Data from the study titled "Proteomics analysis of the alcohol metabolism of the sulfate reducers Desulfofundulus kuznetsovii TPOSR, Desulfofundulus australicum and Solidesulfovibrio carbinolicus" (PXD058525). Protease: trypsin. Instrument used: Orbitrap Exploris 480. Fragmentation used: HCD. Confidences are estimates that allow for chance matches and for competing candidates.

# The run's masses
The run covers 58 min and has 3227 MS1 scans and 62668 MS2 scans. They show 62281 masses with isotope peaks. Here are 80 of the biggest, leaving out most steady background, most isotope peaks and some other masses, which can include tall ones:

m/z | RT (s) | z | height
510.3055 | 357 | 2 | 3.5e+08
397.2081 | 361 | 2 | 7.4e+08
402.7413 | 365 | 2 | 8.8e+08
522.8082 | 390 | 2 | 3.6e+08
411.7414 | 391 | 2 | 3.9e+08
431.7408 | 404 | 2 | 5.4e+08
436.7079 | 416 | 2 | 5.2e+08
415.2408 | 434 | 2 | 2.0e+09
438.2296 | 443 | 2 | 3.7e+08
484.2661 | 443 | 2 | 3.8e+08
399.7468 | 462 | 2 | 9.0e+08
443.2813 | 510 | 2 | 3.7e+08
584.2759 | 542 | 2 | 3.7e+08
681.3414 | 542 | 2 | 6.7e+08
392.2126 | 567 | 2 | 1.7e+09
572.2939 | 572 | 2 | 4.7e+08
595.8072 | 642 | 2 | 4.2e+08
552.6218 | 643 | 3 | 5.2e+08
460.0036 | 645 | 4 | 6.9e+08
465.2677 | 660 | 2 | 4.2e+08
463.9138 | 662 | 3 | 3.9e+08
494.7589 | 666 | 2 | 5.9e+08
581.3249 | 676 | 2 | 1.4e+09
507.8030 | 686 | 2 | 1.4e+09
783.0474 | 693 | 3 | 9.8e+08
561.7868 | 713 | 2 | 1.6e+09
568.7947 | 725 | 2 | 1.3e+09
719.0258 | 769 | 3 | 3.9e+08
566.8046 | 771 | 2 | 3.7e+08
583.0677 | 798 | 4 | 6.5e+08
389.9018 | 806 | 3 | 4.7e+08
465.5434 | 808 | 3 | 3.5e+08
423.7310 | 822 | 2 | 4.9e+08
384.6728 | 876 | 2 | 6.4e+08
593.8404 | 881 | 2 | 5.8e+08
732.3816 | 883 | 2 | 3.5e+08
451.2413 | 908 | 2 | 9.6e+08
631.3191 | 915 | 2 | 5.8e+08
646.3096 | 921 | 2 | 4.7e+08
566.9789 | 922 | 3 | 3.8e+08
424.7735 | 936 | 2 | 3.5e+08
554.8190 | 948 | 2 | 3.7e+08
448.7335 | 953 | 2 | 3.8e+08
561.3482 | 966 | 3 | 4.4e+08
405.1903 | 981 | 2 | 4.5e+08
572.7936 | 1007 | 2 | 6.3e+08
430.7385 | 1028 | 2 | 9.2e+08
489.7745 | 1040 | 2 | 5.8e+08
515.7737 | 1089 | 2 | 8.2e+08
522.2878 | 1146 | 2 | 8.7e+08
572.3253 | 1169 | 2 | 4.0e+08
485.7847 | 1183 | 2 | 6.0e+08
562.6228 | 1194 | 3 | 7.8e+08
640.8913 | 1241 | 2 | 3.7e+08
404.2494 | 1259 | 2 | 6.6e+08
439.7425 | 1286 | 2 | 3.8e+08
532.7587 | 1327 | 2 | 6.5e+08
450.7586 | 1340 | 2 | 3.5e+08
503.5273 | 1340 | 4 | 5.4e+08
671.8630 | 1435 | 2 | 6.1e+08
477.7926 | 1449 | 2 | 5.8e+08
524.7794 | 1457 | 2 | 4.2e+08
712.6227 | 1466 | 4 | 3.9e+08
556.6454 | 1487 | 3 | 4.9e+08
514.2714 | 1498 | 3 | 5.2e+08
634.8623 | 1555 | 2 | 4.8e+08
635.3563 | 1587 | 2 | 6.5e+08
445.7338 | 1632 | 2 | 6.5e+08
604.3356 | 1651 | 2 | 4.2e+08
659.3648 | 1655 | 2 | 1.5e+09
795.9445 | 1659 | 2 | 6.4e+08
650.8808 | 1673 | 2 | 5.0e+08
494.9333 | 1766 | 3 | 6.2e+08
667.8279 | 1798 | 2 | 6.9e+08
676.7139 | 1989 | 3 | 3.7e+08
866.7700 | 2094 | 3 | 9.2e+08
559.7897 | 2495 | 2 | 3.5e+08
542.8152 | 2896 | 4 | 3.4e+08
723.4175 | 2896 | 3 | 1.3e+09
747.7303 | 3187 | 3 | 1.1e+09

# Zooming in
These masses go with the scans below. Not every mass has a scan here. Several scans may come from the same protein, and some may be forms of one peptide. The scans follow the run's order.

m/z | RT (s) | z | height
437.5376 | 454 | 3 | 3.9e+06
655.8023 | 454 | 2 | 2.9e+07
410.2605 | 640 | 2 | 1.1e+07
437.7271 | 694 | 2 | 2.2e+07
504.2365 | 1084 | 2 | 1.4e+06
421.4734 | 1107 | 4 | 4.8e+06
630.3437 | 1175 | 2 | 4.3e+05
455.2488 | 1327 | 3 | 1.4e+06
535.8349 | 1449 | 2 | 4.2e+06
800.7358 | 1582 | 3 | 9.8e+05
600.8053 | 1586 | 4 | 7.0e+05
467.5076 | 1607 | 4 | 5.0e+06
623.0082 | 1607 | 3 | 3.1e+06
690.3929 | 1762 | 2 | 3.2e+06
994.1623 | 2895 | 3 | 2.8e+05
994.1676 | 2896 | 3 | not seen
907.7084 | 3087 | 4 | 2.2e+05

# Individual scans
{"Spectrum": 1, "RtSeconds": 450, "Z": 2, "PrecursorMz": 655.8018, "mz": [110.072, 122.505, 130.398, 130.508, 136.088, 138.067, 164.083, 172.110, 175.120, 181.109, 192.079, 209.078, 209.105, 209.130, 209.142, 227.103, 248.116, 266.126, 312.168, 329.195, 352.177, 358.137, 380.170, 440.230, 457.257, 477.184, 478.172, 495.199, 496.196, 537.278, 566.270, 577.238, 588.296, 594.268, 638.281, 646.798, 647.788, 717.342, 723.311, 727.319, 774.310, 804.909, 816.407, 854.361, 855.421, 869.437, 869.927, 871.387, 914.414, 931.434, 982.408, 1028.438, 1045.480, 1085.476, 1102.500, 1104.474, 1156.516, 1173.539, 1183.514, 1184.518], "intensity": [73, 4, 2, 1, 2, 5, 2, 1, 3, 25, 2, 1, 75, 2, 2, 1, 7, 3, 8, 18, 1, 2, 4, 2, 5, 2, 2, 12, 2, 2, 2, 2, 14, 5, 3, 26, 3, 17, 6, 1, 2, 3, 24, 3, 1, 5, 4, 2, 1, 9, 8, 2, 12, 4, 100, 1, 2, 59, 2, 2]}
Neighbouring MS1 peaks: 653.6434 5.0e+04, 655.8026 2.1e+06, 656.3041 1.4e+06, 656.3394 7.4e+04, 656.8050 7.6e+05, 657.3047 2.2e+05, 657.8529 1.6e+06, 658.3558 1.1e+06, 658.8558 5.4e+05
Proposed sequence: HAGNDVEMQPGR (secure)
From: Acetyl-coenzyme A synthetase (acs, A0A4P6HJB5, Solidesulfovibrio carbinolicus)
Marked peaks: 175.12 y1, 329.20 y3, 457.26 y4, 588.30 y5, 717.34 y6, 816.41 y7, 931.43 y8, 1045.48 y9, 1102.50 y10, 1173.54 y11, 209.11 b2, 266.13 b3, 380.17 b4, 495.20 b5, 594.27 b6, 723.31 b7, 854.36 b8, 982.41 b9, 312.17 y3-NH3, 440.23 y4-NH3, 914.41 y8-NH3, 1085.48 y10-NH3, 1156.52 y11-NH3, 248.12 b3-H2O, 477.18 b5-H2O, 478.17 b5-NH3, 577.24 b6-NH3, 181.11 a2, 352.18 a4, 566.27 a6, 646.80 precursor-H2O^2, 358.14 int. AGND, 110.07 immonium H

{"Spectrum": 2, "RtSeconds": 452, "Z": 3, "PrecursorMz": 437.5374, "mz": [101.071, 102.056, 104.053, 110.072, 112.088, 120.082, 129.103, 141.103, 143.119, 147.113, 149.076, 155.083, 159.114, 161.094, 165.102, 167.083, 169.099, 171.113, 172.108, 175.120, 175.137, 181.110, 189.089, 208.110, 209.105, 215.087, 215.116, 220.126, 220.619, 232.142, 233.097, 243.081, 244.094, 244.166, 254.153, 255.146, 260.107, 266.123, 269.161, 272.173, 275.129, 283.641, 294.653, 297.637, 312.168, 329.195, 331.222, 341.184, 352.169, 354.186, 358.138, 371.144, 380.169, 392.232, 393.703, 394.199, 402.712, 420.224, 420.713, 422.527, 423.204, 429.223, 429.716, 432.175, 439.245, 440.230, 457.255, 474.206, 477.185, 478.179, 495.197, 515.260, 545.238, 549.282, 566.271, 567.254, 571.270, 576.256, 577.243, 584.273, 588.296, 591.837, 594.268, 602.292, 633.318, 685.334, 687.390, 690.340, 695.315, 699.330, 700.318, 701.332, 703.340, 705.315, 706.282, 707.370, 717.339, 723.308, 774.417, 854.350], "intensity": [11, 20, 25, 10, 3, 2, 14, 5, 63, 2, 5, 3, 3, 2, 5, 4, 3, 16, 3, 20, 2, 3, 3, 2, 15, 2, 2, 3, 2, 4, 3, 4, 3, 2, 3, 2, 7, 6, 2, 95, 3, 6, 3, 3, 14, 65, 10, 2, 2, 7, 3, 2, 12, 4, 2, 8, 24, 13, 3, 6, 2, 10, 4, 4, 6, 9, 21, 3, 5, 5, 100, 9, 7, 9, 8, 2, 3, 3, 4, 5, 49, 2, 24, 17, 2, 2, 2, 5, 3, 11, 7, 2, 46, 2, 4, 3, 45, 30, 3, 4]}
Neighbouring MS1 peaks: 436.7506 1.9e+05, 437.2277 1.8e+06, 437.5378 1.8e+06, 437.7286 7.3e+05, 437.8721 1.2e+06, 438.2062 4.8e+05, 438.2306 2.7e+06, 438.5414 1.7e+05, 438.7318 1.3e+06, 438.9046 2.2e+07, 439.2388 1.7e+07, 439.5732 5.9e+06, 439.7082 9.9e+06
Same neutral mass as scan 1, in a different charge state and at about the same time. Shared peaks include that scan's b6, b7, b8, y1, y3, y4, y5 and y6.
Proposed sequence: HAGNDVEMQPGR (secure)
From: Acetyl-coenzyme A synthetase (acs, A0A4P6HJB5, Solidesulfovibrio carbinolicus)
Marked peaks: 175.12 y1, 232.14 y2, 329.20 y3, 165.10 y3^2, 457.26 y4, 588.30 y5, 294.65 y5^2, 717.34 y6, 209.11 b2, 266.12 b3, 380.17 b4, 495.20 b5, 594.27 b6, 297.64 b6^2, 723.31 b7, 854.35 b8, 215.12 y2-NH3, 312.17 y3-NH3, 439.25 y4-H2O, 440.23 y4-NH3, 220.62 y4-NH3^2, 571.27 y5-NH3, 699.33 y6-H2O, 700.32 y6-NH3, 477.19 b5-H2O, 576.26 b6-H2O, 577.24 b6-NH3, 706.28 b7-NH3, 181.11 a2, 566.27 a6, 695.32 a7, 155.08 int. PG, 260.11 int. MQ, 358.14 int. AGND, 101.07 immonium Q, 102.06 immonium E, 104.05 immonium M, 110.07 immonium H, 112.09 immonium R-NH3

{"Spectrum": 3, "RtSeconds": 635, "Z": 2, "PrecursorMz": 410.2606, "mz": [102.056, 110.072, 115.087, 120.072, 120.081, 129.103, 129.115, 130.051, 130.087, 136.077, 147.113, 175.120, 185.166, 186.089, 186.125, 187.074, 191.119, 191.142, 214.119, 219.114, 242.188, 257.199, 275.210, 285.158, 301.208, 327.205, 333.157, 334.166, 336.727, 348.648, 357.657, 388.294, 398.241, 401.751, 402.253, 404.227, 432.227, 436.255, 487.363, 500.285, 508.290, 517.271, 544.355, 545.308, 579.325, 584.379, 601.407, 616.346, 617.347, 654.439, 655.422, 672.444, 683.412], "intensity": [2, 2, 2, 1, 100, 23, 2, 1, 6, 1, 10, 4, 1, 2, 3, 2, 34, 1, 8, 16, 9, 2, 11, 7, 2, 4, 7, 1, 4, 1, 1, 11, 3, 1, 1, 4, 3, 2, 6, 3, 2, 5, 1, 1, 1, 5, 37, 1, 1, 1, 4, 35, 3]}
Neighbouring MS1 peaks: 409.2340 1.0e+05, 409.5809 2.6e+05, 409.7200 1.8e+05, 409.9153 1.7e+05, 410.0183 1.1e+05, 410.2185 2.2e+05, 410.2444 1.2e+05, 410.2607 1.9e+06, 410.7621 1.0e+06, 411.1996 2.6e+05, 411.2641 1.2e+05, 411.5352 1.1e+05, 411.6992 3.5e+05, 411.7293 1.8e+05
Proposed sequence: FANVLKK (secure)
From: Acetyl-coenzyme A synthetase (acs, A0A4P6HJB5, Solidesulfovibrio carbinolicus)
Marked peaks: 147.11 y1, 275.21 y2, 388.29 y3, 487.36 y4, 601.41 y5, 301.21 y5^2, 672.44 y6, 336.73 y6^2, 219.11 b2, 333.16 b3, 432.23 b4, 545.31 b5, 129.10 y1-H2O, 130.09 y1-NH3, 257.20 y2-H2O, 584.38 y5-NH3, 655.42 y6-NH3, 191.12 a2, 401.75 precursor-NH3^2, 186.09 int. AN, 186.13 int. NV-CO, 214.12 int. NV, 242.19 int. LK, 285.16 int. ANV, 327.21 int. NVL, 398.24 int. ANVL, 120.08 immonium F

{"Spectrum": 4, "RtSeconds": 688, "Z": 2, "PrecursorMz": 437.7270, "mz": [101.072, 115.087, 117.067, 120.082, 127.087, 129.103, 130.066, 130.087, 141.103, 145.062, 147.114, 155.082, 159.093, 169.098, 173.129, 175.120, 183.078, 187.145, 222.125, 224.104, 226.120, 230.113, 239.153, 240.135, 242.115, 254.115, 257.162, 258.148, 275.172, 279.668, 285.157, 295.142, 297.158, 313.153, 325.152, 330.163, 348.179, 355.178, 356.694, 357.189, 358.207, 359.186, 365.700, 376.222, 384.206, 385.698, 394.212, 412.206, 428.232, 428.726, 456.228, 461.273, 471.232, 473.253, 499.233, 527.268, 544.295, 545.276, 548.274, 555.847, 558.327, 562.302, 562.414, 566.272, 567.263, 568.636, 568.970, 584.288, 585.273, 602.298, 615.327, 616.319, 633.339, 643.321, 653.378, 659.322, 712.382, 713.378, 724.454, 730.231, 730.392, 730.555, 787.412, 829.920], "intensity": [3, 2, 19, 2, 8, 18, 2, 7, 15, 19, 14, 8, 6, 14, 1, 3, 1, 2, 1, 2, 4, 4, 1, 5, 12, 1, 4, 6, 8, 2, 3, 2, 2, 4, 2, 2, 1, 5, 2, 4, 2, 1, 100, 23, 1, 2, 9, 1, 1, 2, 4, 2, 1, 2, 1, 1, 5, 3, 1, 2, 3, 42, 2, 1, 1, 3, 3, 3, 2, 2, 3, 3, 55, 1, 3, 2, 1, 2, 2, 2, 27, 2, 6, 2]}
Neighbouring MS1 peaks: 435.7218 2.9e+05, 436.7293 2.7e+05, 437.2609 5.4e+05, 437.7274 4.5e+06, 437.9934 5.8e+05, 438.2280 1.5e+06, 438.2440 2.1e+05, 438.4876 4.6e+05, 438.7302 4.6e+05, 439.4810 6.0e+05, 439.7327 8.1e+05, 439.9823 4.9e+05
Proposed sequence: SGPAWTQK (secure)
From: Acetyl-coenzyme A synthetase (acs, A0A4P6HJB5, Solidesulfovibrio carbinolicus)
Marked peaks: 147.11 y1, 275.17 y2, 376.22 y3, 562.30 y4, 633.34 y5, 730.39 y6, 365.70 y6^2, 787.41 y7, 394.21 y7^2, 145.06 b2, 242.12 b3, 313.15 b4, 499.23 b5, 129.10 y1-H2O, 130.09 y1-NH3, 257.16 y2-H2O, 258.15 y2-NH3, 358.21 y3-H2O, 544.30 y4-H2O, 545.28 y4-NH3, 615.33 y5-H2O, 616.32 y5-NH3, 712.38 y6-H2O, 356.69 y6-H2O^2, 357.19 y6-NH3^2, 385.70 y7-NH3^2, 224.10 b3-H2O, 295.14 b4-H2O, 117.07 a2, 285.16 a4, 428.73 precursor-H2O^2, 127.09 int. GP-CO, 141.10 int. PA-CO, 155.08 int. GP, 169.10 int. PA, 226.12 int. GPA, 230.11 int. TQ, 355.18 int. PAW, 456.23 int. PAWT, 584.29 int. PAWTQ, 101.07 immonium Q, 159.09 immonium W

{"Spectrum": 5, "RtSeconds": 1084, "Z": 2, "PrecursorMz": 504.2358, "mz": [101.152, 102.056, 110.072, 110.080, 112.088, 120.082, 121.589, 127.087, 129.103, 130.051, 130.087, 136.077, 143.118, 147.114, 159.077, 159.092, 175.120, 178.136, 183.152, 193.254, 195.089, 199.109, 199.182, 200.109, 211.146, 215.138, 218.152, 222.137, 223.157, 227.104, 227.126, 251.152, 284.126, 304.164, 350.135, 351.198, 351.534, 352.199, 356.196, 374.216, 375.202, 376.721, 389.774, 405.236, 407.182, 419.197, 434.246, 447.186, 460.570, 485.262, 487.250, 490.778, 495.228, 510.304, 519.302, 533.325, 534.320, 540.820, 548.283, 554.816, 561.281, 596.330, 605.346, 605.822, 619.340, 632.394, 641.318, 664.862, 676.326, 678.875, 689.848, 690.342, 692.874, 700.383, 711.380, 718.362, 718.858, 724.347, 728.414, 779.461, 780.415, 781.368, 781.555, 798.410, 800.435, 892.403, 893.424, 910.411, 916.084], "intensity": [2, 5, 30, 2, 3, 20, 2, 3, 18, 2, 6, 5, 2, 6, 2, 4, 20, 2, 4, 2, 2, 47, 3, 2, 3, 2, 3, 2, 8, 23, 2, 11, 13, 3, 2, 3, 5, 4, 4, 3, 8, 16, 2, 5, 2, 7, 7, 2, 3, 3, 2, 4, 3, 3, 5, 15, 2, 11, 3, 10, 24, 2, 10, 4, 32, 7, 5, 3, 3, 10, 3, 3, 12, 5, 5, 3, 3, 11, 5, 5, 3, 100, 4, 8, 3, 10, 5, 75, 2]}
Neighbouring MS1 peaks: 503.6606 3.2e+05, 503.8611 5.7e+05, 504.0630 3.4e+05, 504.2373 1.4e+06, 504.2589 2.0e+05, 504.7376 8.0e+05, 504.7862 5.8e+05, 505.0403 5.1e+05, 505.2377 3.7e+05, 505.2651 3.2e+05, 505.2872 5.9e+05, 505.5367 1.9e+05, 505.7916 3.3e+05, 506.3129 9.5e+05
Proposed sequence: PEGYWAER (secure)
From: Acetyl-coenzyme A synthetase (acs, A0A4P6HJB5, Solidesulfovibrio carbinolicus)
Marked peaks: 175.12 y1, 304.16 y2, 375.20 y3, 561.28 y4, 724.35 y5, 781.37 y6, 910.41 y7, 227.10 b2, 284.13 b3, 447.19 b4, 892.40 y7-H2O, 199.11 a2, 419.20 a4, 495.23 precursor-H2O^2, 350.14 int. EGY, 102.06 immonium E, 112.09 immonium R-NH3, 136.08 immonium Y, 159.09 immonium W

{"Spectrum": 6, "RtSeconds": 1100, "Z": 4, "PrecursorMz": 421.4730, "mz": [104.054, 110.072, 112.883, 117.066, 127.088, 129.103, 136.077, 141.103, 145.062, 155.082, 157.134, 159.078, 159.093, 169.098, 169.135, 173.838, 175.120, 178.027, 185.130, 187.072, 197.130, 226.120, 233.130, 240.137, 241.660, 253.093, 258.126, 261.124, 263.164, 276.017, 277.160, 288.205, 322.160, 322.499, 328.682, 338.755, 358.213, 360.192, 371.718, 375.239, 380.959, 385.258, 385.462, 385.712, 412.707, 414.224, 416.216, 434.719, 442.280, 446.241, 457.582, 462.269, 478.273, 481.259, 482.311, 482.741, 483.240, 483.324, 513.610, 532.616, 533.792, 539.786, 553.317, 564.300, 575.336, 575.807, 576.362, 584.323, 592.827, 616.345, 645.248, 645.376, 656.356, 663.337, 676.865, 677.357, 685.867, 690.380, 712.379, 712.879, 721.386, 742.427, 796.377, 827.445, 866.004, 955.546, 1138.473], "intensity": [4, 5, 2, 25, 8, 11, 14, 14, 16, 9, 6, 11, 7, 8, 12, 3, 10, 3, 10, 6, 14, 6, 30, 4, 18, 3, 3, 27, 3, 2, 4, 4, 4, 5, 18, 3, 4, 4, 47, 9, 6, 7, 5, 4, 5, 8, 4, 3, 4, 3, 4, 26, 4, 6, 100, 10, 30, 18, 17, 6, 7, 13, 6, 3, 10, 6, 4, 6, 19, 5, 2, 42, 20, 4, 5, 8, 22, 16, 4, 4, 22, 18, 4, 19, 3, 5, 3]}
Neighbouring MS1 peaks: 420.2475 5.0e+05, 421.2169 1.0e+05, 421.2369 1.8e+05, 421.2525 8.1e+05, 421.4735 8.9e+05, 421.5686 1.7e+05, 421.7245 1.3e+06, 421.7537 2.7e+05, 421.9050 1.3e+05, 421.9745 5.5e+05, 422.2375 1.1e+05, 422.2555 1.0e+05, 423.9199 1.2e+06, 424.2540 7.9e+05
Proposed sequence: SGPAWTQKHDLSSLR (secure)
From: Acetyl-coenzyme A synthetase (acs, A0A4P6HJB5, Solidesulfovibrio carbinolicus)
Marked peaks: 175.12 y1, 288.21 y2, 375.24 y3, 462.27 y4, 690.38 y6, 827.45 y7, 414.22 y7^2, 955.55 y8, 478.27 y8^2, 592.83 y10^2, 685.87 y11^2, 457.58 y11^3, 721.39 y12^2, 481.26 y12^3, 513.61 y13^3, 385.46 y13^4, 532.62 y14^3, 145.06 b2, 358.21 y3-NH3, 533.79 y9-NH3^2, 676.87 y11-H2O^2, 677.36 y11-NH3^2, 712.38 y12-H2O^2, 712.88 y12-NH3^2, 117.07 a2, 226.12 int. GPA, 110.07 immonium H, 159.09 immonium W, 385.71 y13^4 13C
Further peaks fit a co-eluting peptide: VPYPPLR (2+, m/z 421.25): 197.13 b2, 360.19 b3, 385.26 y3, 482.31 y4, 645.38 y5, 742.43 y6

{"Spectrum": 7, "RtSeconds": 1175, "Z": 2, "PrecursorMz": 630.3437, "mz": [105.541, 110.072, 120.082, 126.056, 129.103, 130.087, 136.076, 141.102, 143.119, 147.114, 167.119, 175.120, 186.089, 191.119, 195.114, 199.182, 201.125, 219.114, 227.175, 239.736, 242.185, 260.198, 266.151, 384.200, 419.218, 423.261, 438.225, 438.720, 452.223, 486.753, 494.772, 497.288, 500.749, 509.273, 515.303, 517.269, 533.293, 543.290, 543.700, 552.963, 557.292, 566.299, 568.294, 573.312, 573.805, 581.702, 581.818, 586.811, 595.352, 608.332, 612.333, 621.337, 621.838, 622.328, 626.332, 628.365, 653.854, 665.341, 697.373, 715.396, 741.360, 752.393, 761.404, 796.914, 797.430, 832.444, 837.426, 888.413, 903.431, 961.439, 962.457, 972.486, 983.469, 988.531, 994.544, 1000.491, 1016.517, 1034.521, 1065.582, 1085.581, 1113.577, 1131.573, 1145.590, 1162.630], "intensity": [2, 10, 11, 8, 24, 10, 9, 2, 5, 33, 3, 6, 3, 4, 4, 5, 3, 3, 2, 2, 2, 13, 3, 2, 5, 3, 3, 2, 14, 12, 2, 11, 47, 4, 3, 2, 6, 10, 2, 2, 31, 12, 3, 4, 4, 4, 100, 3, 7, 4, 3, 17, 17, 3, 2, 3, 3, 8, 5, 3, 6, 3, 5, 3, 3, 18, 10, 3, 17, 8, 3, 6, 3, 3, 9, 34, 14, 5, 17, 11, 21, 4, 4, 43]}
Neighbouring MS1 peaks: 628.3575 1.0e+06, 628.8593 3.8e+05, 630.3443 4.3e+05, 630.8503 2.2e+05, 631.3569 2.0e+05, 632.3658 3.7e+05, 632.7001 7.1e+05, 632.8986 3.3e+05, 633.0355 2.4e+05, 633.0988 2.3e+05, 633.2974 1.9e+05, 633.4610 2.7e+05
Proposed sequence: PPAAGRDTAYIK (secure)
From: Acetyl-coenzyme A synthetase (acs, A0A4P6HJB5, Solidesulfovibrio carbinolicus)
Marked peaks: 147.11 y1, 260.20 y2, 423.26 y3, 595.35 y5, 994.54 y9, 1065.58 y10, 533.29 y10^2, 1162.63 y11, 581.82 y11^2, 195.11 b2, 266.15 b3, 665.34 b7, 837.43 b9, 419.22 b9^2, 1000.49 b10, 500.75 b10^2, 1113.58 b11, 557.29 b11^2, 129.10 y1-H2O, 130.09 y1-NH3, 573.31 y11-NH3^2, 983.47 b10-NH3, 167.12 a2, 1085.58 a11, 621.34 precursor-H2O^2, 621.84 precursor-NH3^2, 136.08 immonium Y

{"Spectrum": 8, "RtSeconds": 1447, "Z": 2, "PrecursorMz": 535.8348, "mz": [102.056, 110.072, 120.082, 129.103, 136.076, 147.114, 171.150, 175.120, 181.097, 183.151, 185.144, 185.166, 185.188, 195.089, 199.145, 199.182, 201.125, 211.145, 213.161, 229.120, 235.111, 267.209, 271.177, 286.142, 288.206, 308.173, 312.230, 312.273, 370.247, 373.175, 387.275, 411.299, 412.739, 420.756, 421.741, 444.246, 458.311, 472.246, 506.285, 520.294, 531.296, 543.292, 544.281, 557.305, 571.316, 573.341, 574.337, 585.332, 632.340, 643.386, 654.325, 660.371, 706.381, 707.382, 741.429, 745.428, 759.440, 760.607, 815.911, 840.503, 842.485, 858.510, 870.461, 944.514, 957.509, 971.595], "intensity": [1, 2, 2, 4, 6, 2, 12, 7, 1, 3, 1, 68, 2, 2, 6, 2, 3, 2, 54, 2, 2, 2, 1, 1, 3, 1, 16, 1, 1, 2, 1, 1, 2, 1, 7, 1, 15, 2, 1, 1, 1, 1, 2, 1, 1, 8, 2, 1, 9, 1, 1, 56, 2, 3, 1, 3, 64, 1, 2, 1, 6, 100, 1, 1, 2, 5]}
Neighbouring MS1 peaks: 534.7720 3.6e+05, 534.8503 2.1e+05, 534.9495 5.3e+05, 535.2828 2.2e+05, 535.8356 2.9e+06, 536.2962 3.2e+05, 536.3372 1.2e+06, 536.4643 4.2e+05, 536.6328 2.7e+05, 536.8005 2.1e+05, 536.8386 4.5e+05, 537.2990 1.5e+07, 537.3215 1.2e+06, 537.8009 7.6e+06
Proposed sequence: VIVVSDAVIR (secure)
From: Acetyl-coenzyme A synthetase (acs, A0A4P6HJB5, Solidesulfovibrio carbinolicus)
Marked peaks: 175.12 y1, 288.21 y2, 387.28 y3, 458.31 y4, 573.34 y5, 660.37 y6, 759.44 y7, 858.51 y8, 971.60 y9, 213.16 b2, 312.23 b3, 411.30 b4, 271.18 y2-NH3, 370.25 y3-NH3, 741.43 y7-H2O, 840.50 y8-H2O, 420.76 y8-H2O^2, 185.17 a2, 171.15 int. VV-CO, 199.15 int. VV, 286.14 int. DAV, 373.18 int. VSDA

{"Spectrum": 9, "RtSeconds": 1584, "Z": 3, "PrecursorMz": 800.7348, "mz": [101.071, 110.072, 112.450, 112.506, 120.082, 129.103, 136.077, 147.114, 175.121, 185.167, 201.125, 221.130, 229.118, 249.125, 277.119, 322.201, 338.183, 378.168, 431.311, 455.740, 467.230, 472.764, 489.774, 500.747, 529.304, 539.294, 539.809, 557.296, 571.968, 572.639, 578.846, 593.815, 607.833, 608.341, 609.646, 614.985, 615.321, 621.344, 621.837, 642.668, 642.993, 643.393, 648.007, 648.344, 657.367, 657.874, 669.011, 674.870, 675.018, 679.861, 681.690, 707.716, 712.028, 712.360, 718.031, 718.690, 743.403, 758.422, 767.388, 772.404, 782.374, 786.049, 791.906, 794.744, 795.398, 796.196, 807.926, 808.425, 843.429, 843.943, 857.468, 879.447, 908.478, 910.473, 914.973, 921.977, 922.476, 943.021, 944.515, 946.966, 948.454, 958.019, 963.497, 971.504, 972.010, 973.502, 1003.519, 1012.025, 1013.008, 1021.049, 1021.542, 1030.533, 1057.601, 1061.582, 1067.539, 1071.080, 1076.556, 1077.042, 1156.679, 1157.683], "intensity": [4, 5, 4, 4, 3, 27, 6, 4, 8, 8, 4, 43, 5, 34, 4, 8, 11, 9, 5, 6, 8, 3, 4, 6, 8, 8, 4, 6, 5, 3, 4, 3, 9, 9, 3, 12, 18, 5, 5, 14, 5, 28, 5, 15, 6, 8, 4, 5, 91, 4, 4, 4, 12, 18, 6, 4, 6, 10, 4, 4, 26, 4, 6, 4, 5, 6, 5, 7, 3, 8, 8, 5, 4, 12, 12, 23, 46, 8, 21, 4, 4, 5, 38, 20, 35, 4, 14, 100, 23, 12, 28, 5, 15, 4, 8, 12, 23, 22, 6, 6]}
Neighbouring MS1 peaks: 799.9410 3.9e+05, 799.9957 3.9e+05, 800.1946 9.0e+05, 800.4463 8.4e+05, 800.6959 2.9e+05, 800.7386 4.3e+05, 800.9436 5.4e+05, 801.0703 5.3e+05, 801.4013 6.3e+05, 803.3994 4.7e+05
Proposed sequence: TFEPPAAGRDTAYIKSLDEYR (secure)
From: Acetyl-coenzyme A synthetase (acs, A0A4P6HJB5, Solidesulfovibrio carbinolicus)
Marked peaks: 175.12 y1, 338.18 y2, 467.23 y3, 782.37 y6, 910.47 y7, 455.74 y7^2, 593.82 y9^2, 679.86 y11^2, 843.94 y14^2, 879.45 y15^2, 914.97 y16^2, 963.50 y17^2, 1012.03 y18^2, 675.02 y18^3, 1076.56 y19^2, 718.03 y19^3, 249.13 b2, 378.17 b3, 1003.52 y18-NH3^2, 1067.54 y19-H2O^2, 221.13 a2, 794.74 precursor-H2O^3, 120.08 immonium F, 136.08 immonium Y

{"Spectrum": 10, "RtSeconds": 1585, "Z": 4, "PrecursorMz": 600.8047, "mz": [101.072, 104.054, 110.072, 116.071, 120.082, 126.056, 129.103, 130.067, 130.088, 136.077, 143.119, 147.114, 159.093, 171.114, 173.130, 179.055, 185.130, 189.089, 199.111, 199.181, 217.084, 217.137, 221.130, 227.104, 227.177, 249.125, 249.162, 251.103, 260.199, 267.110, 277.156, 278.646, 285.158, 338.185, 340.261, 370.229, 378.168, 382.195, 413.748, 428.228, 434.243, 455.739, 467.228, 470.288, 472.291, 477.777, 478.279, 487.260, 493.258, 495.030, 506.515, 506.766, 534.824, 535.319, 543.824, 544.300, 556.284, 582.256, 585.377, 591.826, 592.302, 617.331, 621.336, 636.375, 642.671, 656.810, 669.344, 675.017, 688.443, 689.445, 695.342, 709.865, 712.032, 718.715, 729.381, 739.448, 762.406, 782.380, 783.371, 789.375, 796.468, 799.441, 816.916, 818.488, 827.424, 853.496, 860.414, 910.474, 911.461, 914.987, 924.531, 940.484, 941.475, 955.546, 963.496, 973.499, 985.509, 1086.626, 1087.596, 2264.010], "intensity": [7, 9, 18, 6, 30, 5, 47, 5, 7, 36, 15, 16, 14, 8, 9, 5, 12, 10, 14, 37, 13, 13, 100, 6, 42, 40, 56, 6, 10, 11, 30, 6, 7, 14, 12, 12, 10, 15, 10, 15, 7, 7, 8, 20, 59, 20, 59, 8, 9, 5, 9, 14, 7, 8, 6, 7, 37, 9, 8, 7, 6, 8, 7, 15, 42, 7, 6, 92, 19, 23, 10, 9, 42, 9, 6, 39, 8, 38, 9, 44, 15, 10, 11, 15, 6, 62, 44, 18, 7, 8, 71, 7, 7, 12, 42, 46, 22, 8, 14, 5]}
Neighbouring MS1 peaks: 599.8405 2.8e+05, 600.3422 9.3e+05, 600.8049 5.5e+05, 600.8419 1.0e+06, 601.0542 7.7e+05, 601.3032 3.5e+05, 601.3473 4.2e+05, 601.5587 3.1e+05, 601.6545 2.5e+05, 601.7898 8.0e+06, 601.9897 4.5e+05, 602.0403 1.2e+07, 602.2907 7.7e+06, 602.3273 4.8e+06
Same neutral mass as scan 9, in a different charge state and at about the same time. Shared peaks include scan 9's b3, y2, y3, y6, y7, y7^2, y17^2 and y18^3.
Proposed sequence: TFEPPAAGRDTAYIKSLDEYR (probable)
From: Acetyl-coenzyme A synthetase (acs, A0A4P6HJB5, Solidesulfovibrio carbinolicus)
Marked peaks: 338.19 y2, 467.23 y3, 582.26 y4, 695.34 y5, 782.38 y6, 910.47 y7, 455.74 y7^2, 963.50 y17^2, 642.67 y17^3, 675.02 y18^3, 506.52 y18^4, 249.13 b2, 378.17 b3, 221.13 a2, 120.08 immonium F, 136.08 immonium Y, 506.77 y18^4 13C
Further peaks fit a co-eluting peptide: LLLAGDEEALR (2+, m/z 600.34): 227.18 b2, 340.26 b3, 617.33 y5, 789.38 y7, 860.41 y8, 973.50 y9

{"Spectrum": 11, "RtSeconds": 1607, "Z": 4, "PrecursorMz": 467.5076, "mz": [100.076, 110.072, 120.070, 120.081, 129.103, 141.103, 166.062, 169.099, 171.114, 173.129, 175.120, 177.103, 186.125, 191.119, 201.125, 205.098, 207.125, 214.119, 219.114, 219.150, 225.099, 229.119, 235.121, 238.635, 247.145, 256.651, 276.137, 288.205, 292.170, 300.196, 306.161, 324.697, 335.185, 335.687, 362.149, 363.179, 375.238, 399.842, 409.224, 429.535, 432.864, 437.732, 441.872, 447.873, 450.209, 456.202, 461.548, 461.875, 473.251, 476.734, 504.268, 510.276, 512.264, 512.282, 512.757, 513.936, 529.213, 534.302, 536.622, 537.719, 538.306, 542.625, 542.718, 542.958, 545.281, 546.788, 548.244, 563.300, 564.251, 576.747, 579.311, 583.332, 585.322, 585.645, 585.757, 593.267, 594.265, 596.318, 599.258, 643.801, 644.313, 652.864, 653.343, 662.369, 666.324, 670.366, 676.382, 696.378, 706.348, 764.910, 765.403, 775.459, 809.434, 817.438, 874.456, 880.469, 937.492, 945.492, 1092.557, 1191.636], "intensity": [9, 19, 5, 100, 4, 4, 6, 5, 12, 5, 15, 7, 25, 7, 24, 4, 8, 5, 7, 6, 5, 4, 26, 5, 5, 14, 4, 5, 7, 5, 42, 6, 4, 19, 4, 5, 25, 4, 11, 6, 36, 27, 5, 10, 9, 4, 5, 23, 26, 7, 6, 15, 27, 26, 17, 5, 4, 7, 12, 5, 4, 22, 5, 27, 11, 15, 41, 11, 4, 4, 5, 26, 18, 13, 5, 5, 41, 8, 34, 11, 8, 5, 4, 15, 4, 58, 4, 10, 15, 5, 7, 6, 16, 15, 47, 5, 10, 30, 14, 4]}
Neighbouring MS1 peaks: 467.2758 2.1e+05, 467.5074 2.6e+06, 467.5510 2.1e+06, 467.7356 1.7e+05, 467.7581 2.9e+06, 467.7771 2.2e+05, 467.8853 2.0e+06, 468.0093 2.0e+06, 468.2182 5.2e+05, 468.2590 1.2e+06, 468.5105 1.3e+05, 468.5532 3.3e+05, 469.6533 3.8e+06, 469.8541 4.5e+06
Proposed sequence: IGAPHSIVFAGFSAHSLR (secure)
From: Acetyl-coenzyme A synthetase (acs, A0A4P6HJB5, Solidesulfovibrio carbinolicus)
Marked peaks: 175.12 y1, 288.21 y2, 375.24 y3, 256.65 y4^2, 583.33 y5, 292.17 y5^2, 670.37 y6, 335.69 y6^2, 817.44 y7, 409.22 y7^2, 874.46 y8, 437.73 y8^2, 945.49 y9, 473.25 y9^2, 1092.56 y10, 546.79 y10^2, 1191.64 y11, 596.32 y11^2, 652.86 y12^2, 696.38 y13^2, 764.91 y14^2, 510.28 y14^3, 542.63 y15^3, 171.11 b2, 238.64 b5^2, 563.30 b6, 676.38 b7, 775.46 b8, 653.34 y6-NH3, 545.28 b6-H2O, 141.10 int. AP-CO, 169.10 int. AP, 173.13 int. SI-CO, 177.10 int. GF-CO, 191.12 int. FA-CO, 201.13 int. SI, 205.10 int. GF, 207.13 int. PH-CO, 219.11 int. FA, 219.15 int. VF-CO, 225.10 int. HS, 235.12 int. PH, 247.15 int. VF, 276.14 int. FAG, 300.20 int. SIV, 363.18 int. GAPH, 110.07 immonium H, 120.08 immonium F, 542.96 y15^3 13C

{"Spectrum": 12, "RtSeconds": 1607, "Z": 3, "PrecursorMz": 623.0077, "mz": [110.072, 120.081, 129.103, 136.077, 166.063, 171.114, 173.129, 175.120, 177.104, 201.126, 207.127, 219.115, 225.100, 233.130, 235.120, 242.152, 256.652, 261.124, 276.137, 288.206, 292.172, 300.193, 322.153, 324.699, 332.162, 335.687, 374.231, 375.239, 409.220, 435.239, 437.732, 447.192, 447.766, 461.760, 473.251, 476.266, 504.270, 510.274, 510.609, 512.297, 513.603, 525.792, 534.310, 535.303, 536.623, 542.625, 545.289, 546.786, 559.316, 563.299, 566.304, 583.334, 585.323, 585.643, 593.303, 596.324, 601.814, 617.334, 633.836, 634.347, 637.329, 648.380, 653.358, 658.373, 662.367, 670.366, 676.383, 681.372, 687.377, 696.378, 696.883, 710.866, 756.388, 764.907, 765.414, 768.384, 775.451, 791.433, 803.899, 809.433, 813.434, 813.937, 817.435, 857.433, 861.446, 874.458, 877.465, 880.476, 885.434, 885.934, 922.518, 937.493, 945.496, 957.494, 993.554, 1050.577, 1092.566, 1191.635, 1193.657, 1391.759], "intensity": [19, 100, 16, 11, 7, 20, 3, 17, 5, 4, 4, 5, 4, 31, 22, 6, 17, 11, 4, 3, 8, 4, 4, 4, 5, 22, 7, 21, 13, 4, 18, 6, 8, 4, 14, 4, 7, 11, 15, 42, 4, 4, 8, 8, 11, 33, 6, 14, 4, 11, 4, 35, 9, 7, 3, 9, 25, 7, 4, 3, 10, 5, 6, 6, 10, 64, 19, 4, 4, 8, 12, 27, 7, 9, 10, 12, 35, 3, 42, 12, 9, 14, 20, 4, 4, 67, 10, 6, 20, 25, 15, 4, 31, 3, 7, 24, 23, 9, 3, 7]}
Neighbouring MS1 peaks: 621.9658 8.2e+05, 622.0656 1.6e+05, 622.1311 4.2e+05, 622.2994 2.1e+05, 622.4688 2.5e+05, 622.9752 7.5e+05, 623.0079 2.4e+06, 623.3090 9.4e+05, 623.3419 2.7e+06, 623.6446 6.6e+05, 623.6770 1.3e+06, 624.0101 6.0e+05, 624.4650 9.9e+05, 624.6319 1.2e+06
The same neutral mass as scan 11, in a different charge state and at about the same time. The peaks in common include that scan's y9^2, y10, y10^2, y11, y11^2, y13^2, y14^2 and y15^3.
Proposed sequence: IGAPHSIVFAGFSAHSLR (secure)
From: Acetyl-coenzyme A synthetase (acs, A0A4P6HJB5, Solidesulfovibrio carbinolicus)
Marked peaks: 175.12 y1, 288.21 y2, 375.24 y3, 512.30 y4, 256.65 y4^2, 583.33 y5, 292.17 y5^2, 670.37 y6, 335.69 y6^2, 817.44 y7, 409.22 y7^2, 874.46 y8, 437.73 y8^2, 945.50 y9, 473.25 y9^2, 1092.57 y10, 546.79 y10^2, 1191.64 y11, 596.32 y11^2, 1391.76 y13, 696.38 y13^2, 764.91 y14^2, 813.43 y15^2, 542.63 y15^3, 877.47 y17^2, 171.11 b2, 242.15 b3, 476.27 b5, 563.30 b6, 676.38 b7, 775.45 b8, 922.52 b9, 461.76 b9^2, 993.55 b10, 1050.58 b11, 525.79 b11^2, 566.30 y5-NH3, 857.43 y8-NH3, 687.38 y13-H2O^2, 756.39 y14-NH3^2, 545.29 b6-H2O, 658.37 b7-H2O, 633.84 b13-H2O^2, 535.30 a6, 617.33 precursor-NH3^3, 173.13 int. SI-CO, 201.13 int. SI, 207.13 int. PH-CO, 219.12 int. FA, 225.10 int. HS, 235.12 int. PH, 276.14 int. FAG, 300.19 int. SIV, 322.15 int. PHS, 435.24 int. PHSI, 534.31 int. PHSIV, 681.37 int. PHSIVF, 110.07 immonium H, 120.08 immonium F, 696.88 y13^2 13C, 765.41 y14^2 13C, 813.94 y15^2 13C

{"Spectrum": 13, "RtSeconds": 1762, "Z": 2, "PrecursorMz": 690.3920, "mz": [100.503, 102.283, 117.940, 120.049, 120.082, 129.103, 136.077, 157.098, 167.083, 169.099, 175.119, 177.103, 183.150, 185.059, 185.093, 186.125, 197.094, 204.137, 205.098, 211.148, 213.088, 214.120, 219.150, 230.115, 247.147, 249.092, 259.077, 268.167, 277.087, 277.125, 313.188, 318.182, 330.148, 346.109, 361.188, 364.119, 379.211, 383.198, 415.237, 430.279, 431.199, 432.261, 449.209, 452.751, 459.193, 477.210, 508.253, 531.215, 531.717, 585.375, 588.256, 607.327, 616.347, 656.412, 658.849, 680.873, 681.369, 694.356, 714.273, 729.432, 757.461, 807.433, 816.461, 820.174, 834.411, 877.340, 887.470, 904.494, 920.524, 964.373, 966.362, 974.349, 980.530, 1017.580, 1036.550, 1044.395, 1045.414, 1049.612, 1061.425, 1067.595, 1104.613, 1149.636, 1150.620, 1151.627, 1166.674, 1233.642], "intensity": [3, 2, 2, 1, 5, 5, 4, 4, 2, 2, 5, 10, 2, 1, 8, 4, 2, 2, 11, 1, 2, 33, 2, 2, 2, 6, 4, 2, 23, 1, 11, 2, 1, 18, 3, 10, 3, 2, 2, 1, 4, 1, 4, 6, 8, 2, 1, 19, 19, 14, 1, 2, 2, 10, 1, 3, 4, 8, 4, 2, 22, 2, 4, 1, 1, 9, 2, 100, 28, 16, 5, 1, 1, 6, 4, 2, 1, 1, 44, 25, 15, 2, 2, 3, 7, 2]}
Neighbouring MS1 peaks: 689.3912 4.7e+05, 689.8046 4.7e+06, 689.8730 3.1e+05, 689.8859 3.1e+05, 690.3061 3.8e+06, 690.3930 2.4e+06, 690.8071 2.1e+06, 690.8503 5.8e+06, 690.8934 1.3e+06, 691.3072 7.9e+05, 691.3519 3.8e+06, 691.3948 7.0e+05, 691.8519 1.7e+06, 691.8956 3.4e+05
Proposed sequence: VNVFYTAPTVIR (secure)
From: Acetyl-coenzyme A synthetase (acs, A0A4P6HJB5, Solidesulfovibrio carbinolicus)
Marked peaks: 175.12 y1, 585.38 y5, 656.41 y6, 757.46 y7, 920.52 y8, 1067.60 y9, 214.12 b2, 313.19 b3, 1149.64 y10-NH3, 197.09 b2-NH3, 186.13 a2, 361.19 int. NVF, 120.08 immonium F, 136.08 immonium Y
Further peaks fit a co-eluting peptide: M(ox)ESIPISVEGFR (2+, m/z 690.85): 277.09 b2, 364.12 b3, 379.21 y3, 508.25 y4, 607.33 y5, 694.36 y6, 904.49 y8, 1017.58 y9, 1104.61 y10

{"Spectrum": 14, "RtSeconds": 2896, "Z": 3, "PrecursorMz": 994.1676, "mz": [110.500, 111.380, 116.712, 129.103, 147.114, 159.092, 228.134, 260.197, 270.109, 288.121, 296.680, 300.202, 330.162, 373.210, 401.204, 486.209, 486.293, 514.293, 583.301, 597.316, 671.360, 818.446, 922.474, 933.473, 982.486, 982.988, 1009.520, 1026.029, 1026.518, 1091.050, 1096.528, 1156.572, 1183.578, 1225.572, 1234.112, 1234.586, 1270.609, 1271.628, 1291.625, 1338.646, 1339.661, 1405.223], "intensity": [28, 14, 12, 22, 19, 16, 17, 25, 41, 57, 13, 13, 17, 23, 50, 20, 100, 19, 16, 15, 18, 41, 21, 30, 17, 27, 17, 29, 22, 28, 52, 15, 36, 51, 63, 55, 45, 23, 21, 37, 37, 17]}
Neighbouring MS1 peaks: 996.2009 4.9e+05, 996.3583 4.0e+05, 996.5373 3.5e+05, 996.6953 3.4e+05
Proposed sequence: ATDLLTWESPWDKVLEYDFNAPEIK (secure)
From: Acetyl-coenzyme A synthetase (acs, A0A4P6HJB5, Solidesulfovibrio carbinolicus)
Marked peaks: 147.11 y1, 260.20 y2, 486.29 y4, 671.36 y6, 818.45 y7, 933.47 y8, 1096.53 y9, 1225.57 y10, 1338.65 y11, 982.49 y16^2, 1026.03 y17^2, 1183.58 y19^2, 1234.11 y20^2, 288.12 b3, 401.20 b4, 514.29 b5, 129.10 y1-H2O, 270.11 b3-H2O, 597.32 b6-H2O, 373.21 a4, 159.09 immonium W, 982.99 y16^2 13C, 1339.66 y11 13C

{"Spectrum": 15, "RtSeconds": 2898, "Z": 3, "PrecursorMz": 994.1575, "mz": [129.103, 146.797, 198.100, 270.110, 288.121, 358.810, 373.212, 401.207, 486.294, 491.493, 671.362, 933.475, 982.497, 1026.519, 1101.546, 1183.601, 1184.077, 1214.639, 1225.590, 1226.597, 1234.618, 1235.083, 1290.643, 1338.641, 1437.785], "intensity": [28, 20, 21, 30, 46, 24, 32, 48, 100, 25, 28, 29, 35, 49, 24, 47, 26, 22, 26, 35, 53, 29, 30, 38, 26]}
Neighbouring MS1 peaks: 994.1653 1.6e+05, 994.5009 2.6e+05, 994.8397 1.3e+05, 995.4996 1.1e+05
The same precursor as scan 14 and at about the same time. The peaks in common include that scan's b3, b4, y4, y6, y8, y10, y11 and y16^2.
Proposed sequence: ATDLLTWESPWDKVLEYDFNAPEIK (probable)
From: Acetyl-coenzyme A synthetase (acs, A0A4P6HJB5, Solidesulfovibrio carbinolicus)
Marked peaks: 486.29 y4, 671.36 y6, 933.48 y8, 1225.59 y10, 1338.64 y11, 982.50 y16^2, 1290.64 y21^2, 288.12 b3, 401.21 b4, 129.10 y1-H2O, 270.11 b3-H2O, 373.21 a4, 1226.60 y10 13C

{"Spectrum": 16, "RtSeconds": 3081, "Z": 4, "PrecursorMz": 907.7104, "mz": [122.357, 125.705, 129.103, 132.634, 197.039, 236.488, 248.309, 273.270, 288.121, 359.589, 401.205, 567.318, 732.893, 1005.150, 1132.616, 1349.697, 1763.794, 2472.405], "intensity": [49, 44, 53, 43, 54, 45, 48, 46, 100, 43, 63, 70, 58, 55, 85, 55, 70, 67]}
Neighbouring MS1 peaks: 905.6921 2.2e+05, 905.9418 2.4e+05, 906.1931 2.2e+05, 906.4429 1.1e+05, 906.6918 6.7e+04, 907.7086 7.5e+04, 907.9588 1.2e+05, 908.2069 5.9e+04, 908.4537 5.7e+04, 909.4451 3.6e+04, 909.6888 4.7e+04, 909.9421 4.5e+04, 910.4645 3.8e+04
Proposed sequence: ATDLLTWESPWDKVLEYDFNAPEIKWFAGGK as its M+1 isotope (uncertain)
From: Acetyl-coenzyme A synthetase (acs, A0A4P6HJB5, Solidesulfovibrio carbinolicus), if the peptide is right
Marked peaks: 1132.62 y10, 732.89 y13^2, 288.12 b3, 401.21 b4, 129.10 y1-H2O

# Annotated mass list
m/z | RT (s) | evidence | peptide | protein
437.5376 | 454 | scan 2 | HAGNDVEMQPGR | acs
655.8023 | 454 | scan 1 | HAGNDVEMQPGR | acs
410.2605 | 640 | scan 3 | FANVLKK | acs
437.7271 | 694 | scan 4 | SGPAWTQK | acs
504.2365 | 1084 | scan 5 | PEGYWAER | acs
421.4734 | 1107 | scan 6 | SGPAWTQKHDLSSLR | acs
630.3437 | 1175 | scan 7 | PPAAGRDTAYIK | acs
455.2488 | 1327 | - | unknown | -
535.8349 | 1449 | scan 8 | VIVVSDAVIR | acs
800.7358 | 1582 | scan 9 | TFEPPAAGRDTAYIKSLDEYR | acs
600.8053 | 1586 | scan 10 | TFEPPAAGRDTAYIKSLDEYR | acs
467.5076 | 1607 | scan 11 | IGAPHSIVFAGFSAHSLR | acs
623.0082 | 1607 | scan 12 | IGAPHSIVFAGFSAHSLR | acs
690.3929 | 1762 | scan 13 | VNVFYTAPTVIR | acs
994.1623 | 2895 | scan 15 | ATDLLTWESPWDKVLEYDFNAPEIK | acs
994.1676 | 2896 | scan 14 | ATDLLTWESPWDKVLEYDFNAPEIK | acs
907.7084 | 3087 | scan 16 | ATDLLTWESPWDKVLEYDFNAPEIKWFAGGK as its M+1 isotope (uncertain) | acs, if the peptide is right

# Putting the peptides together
- Scans 1, 2, 3, 4, 5, 6, 7, 8, 9, 10, 11, 12, 13, 14 and 15: 11 peptides of Acetyl-coenzyme A synthetase (acs, A0A4P6HJB5, Solidesulfovibrio carbinolicus). These scans cover residues 15-35, 45-77, 130-136, 165-182, 192-201, 230-241, 361-372 and 377-391 of its 661 residues. Scan 16 may belong here too.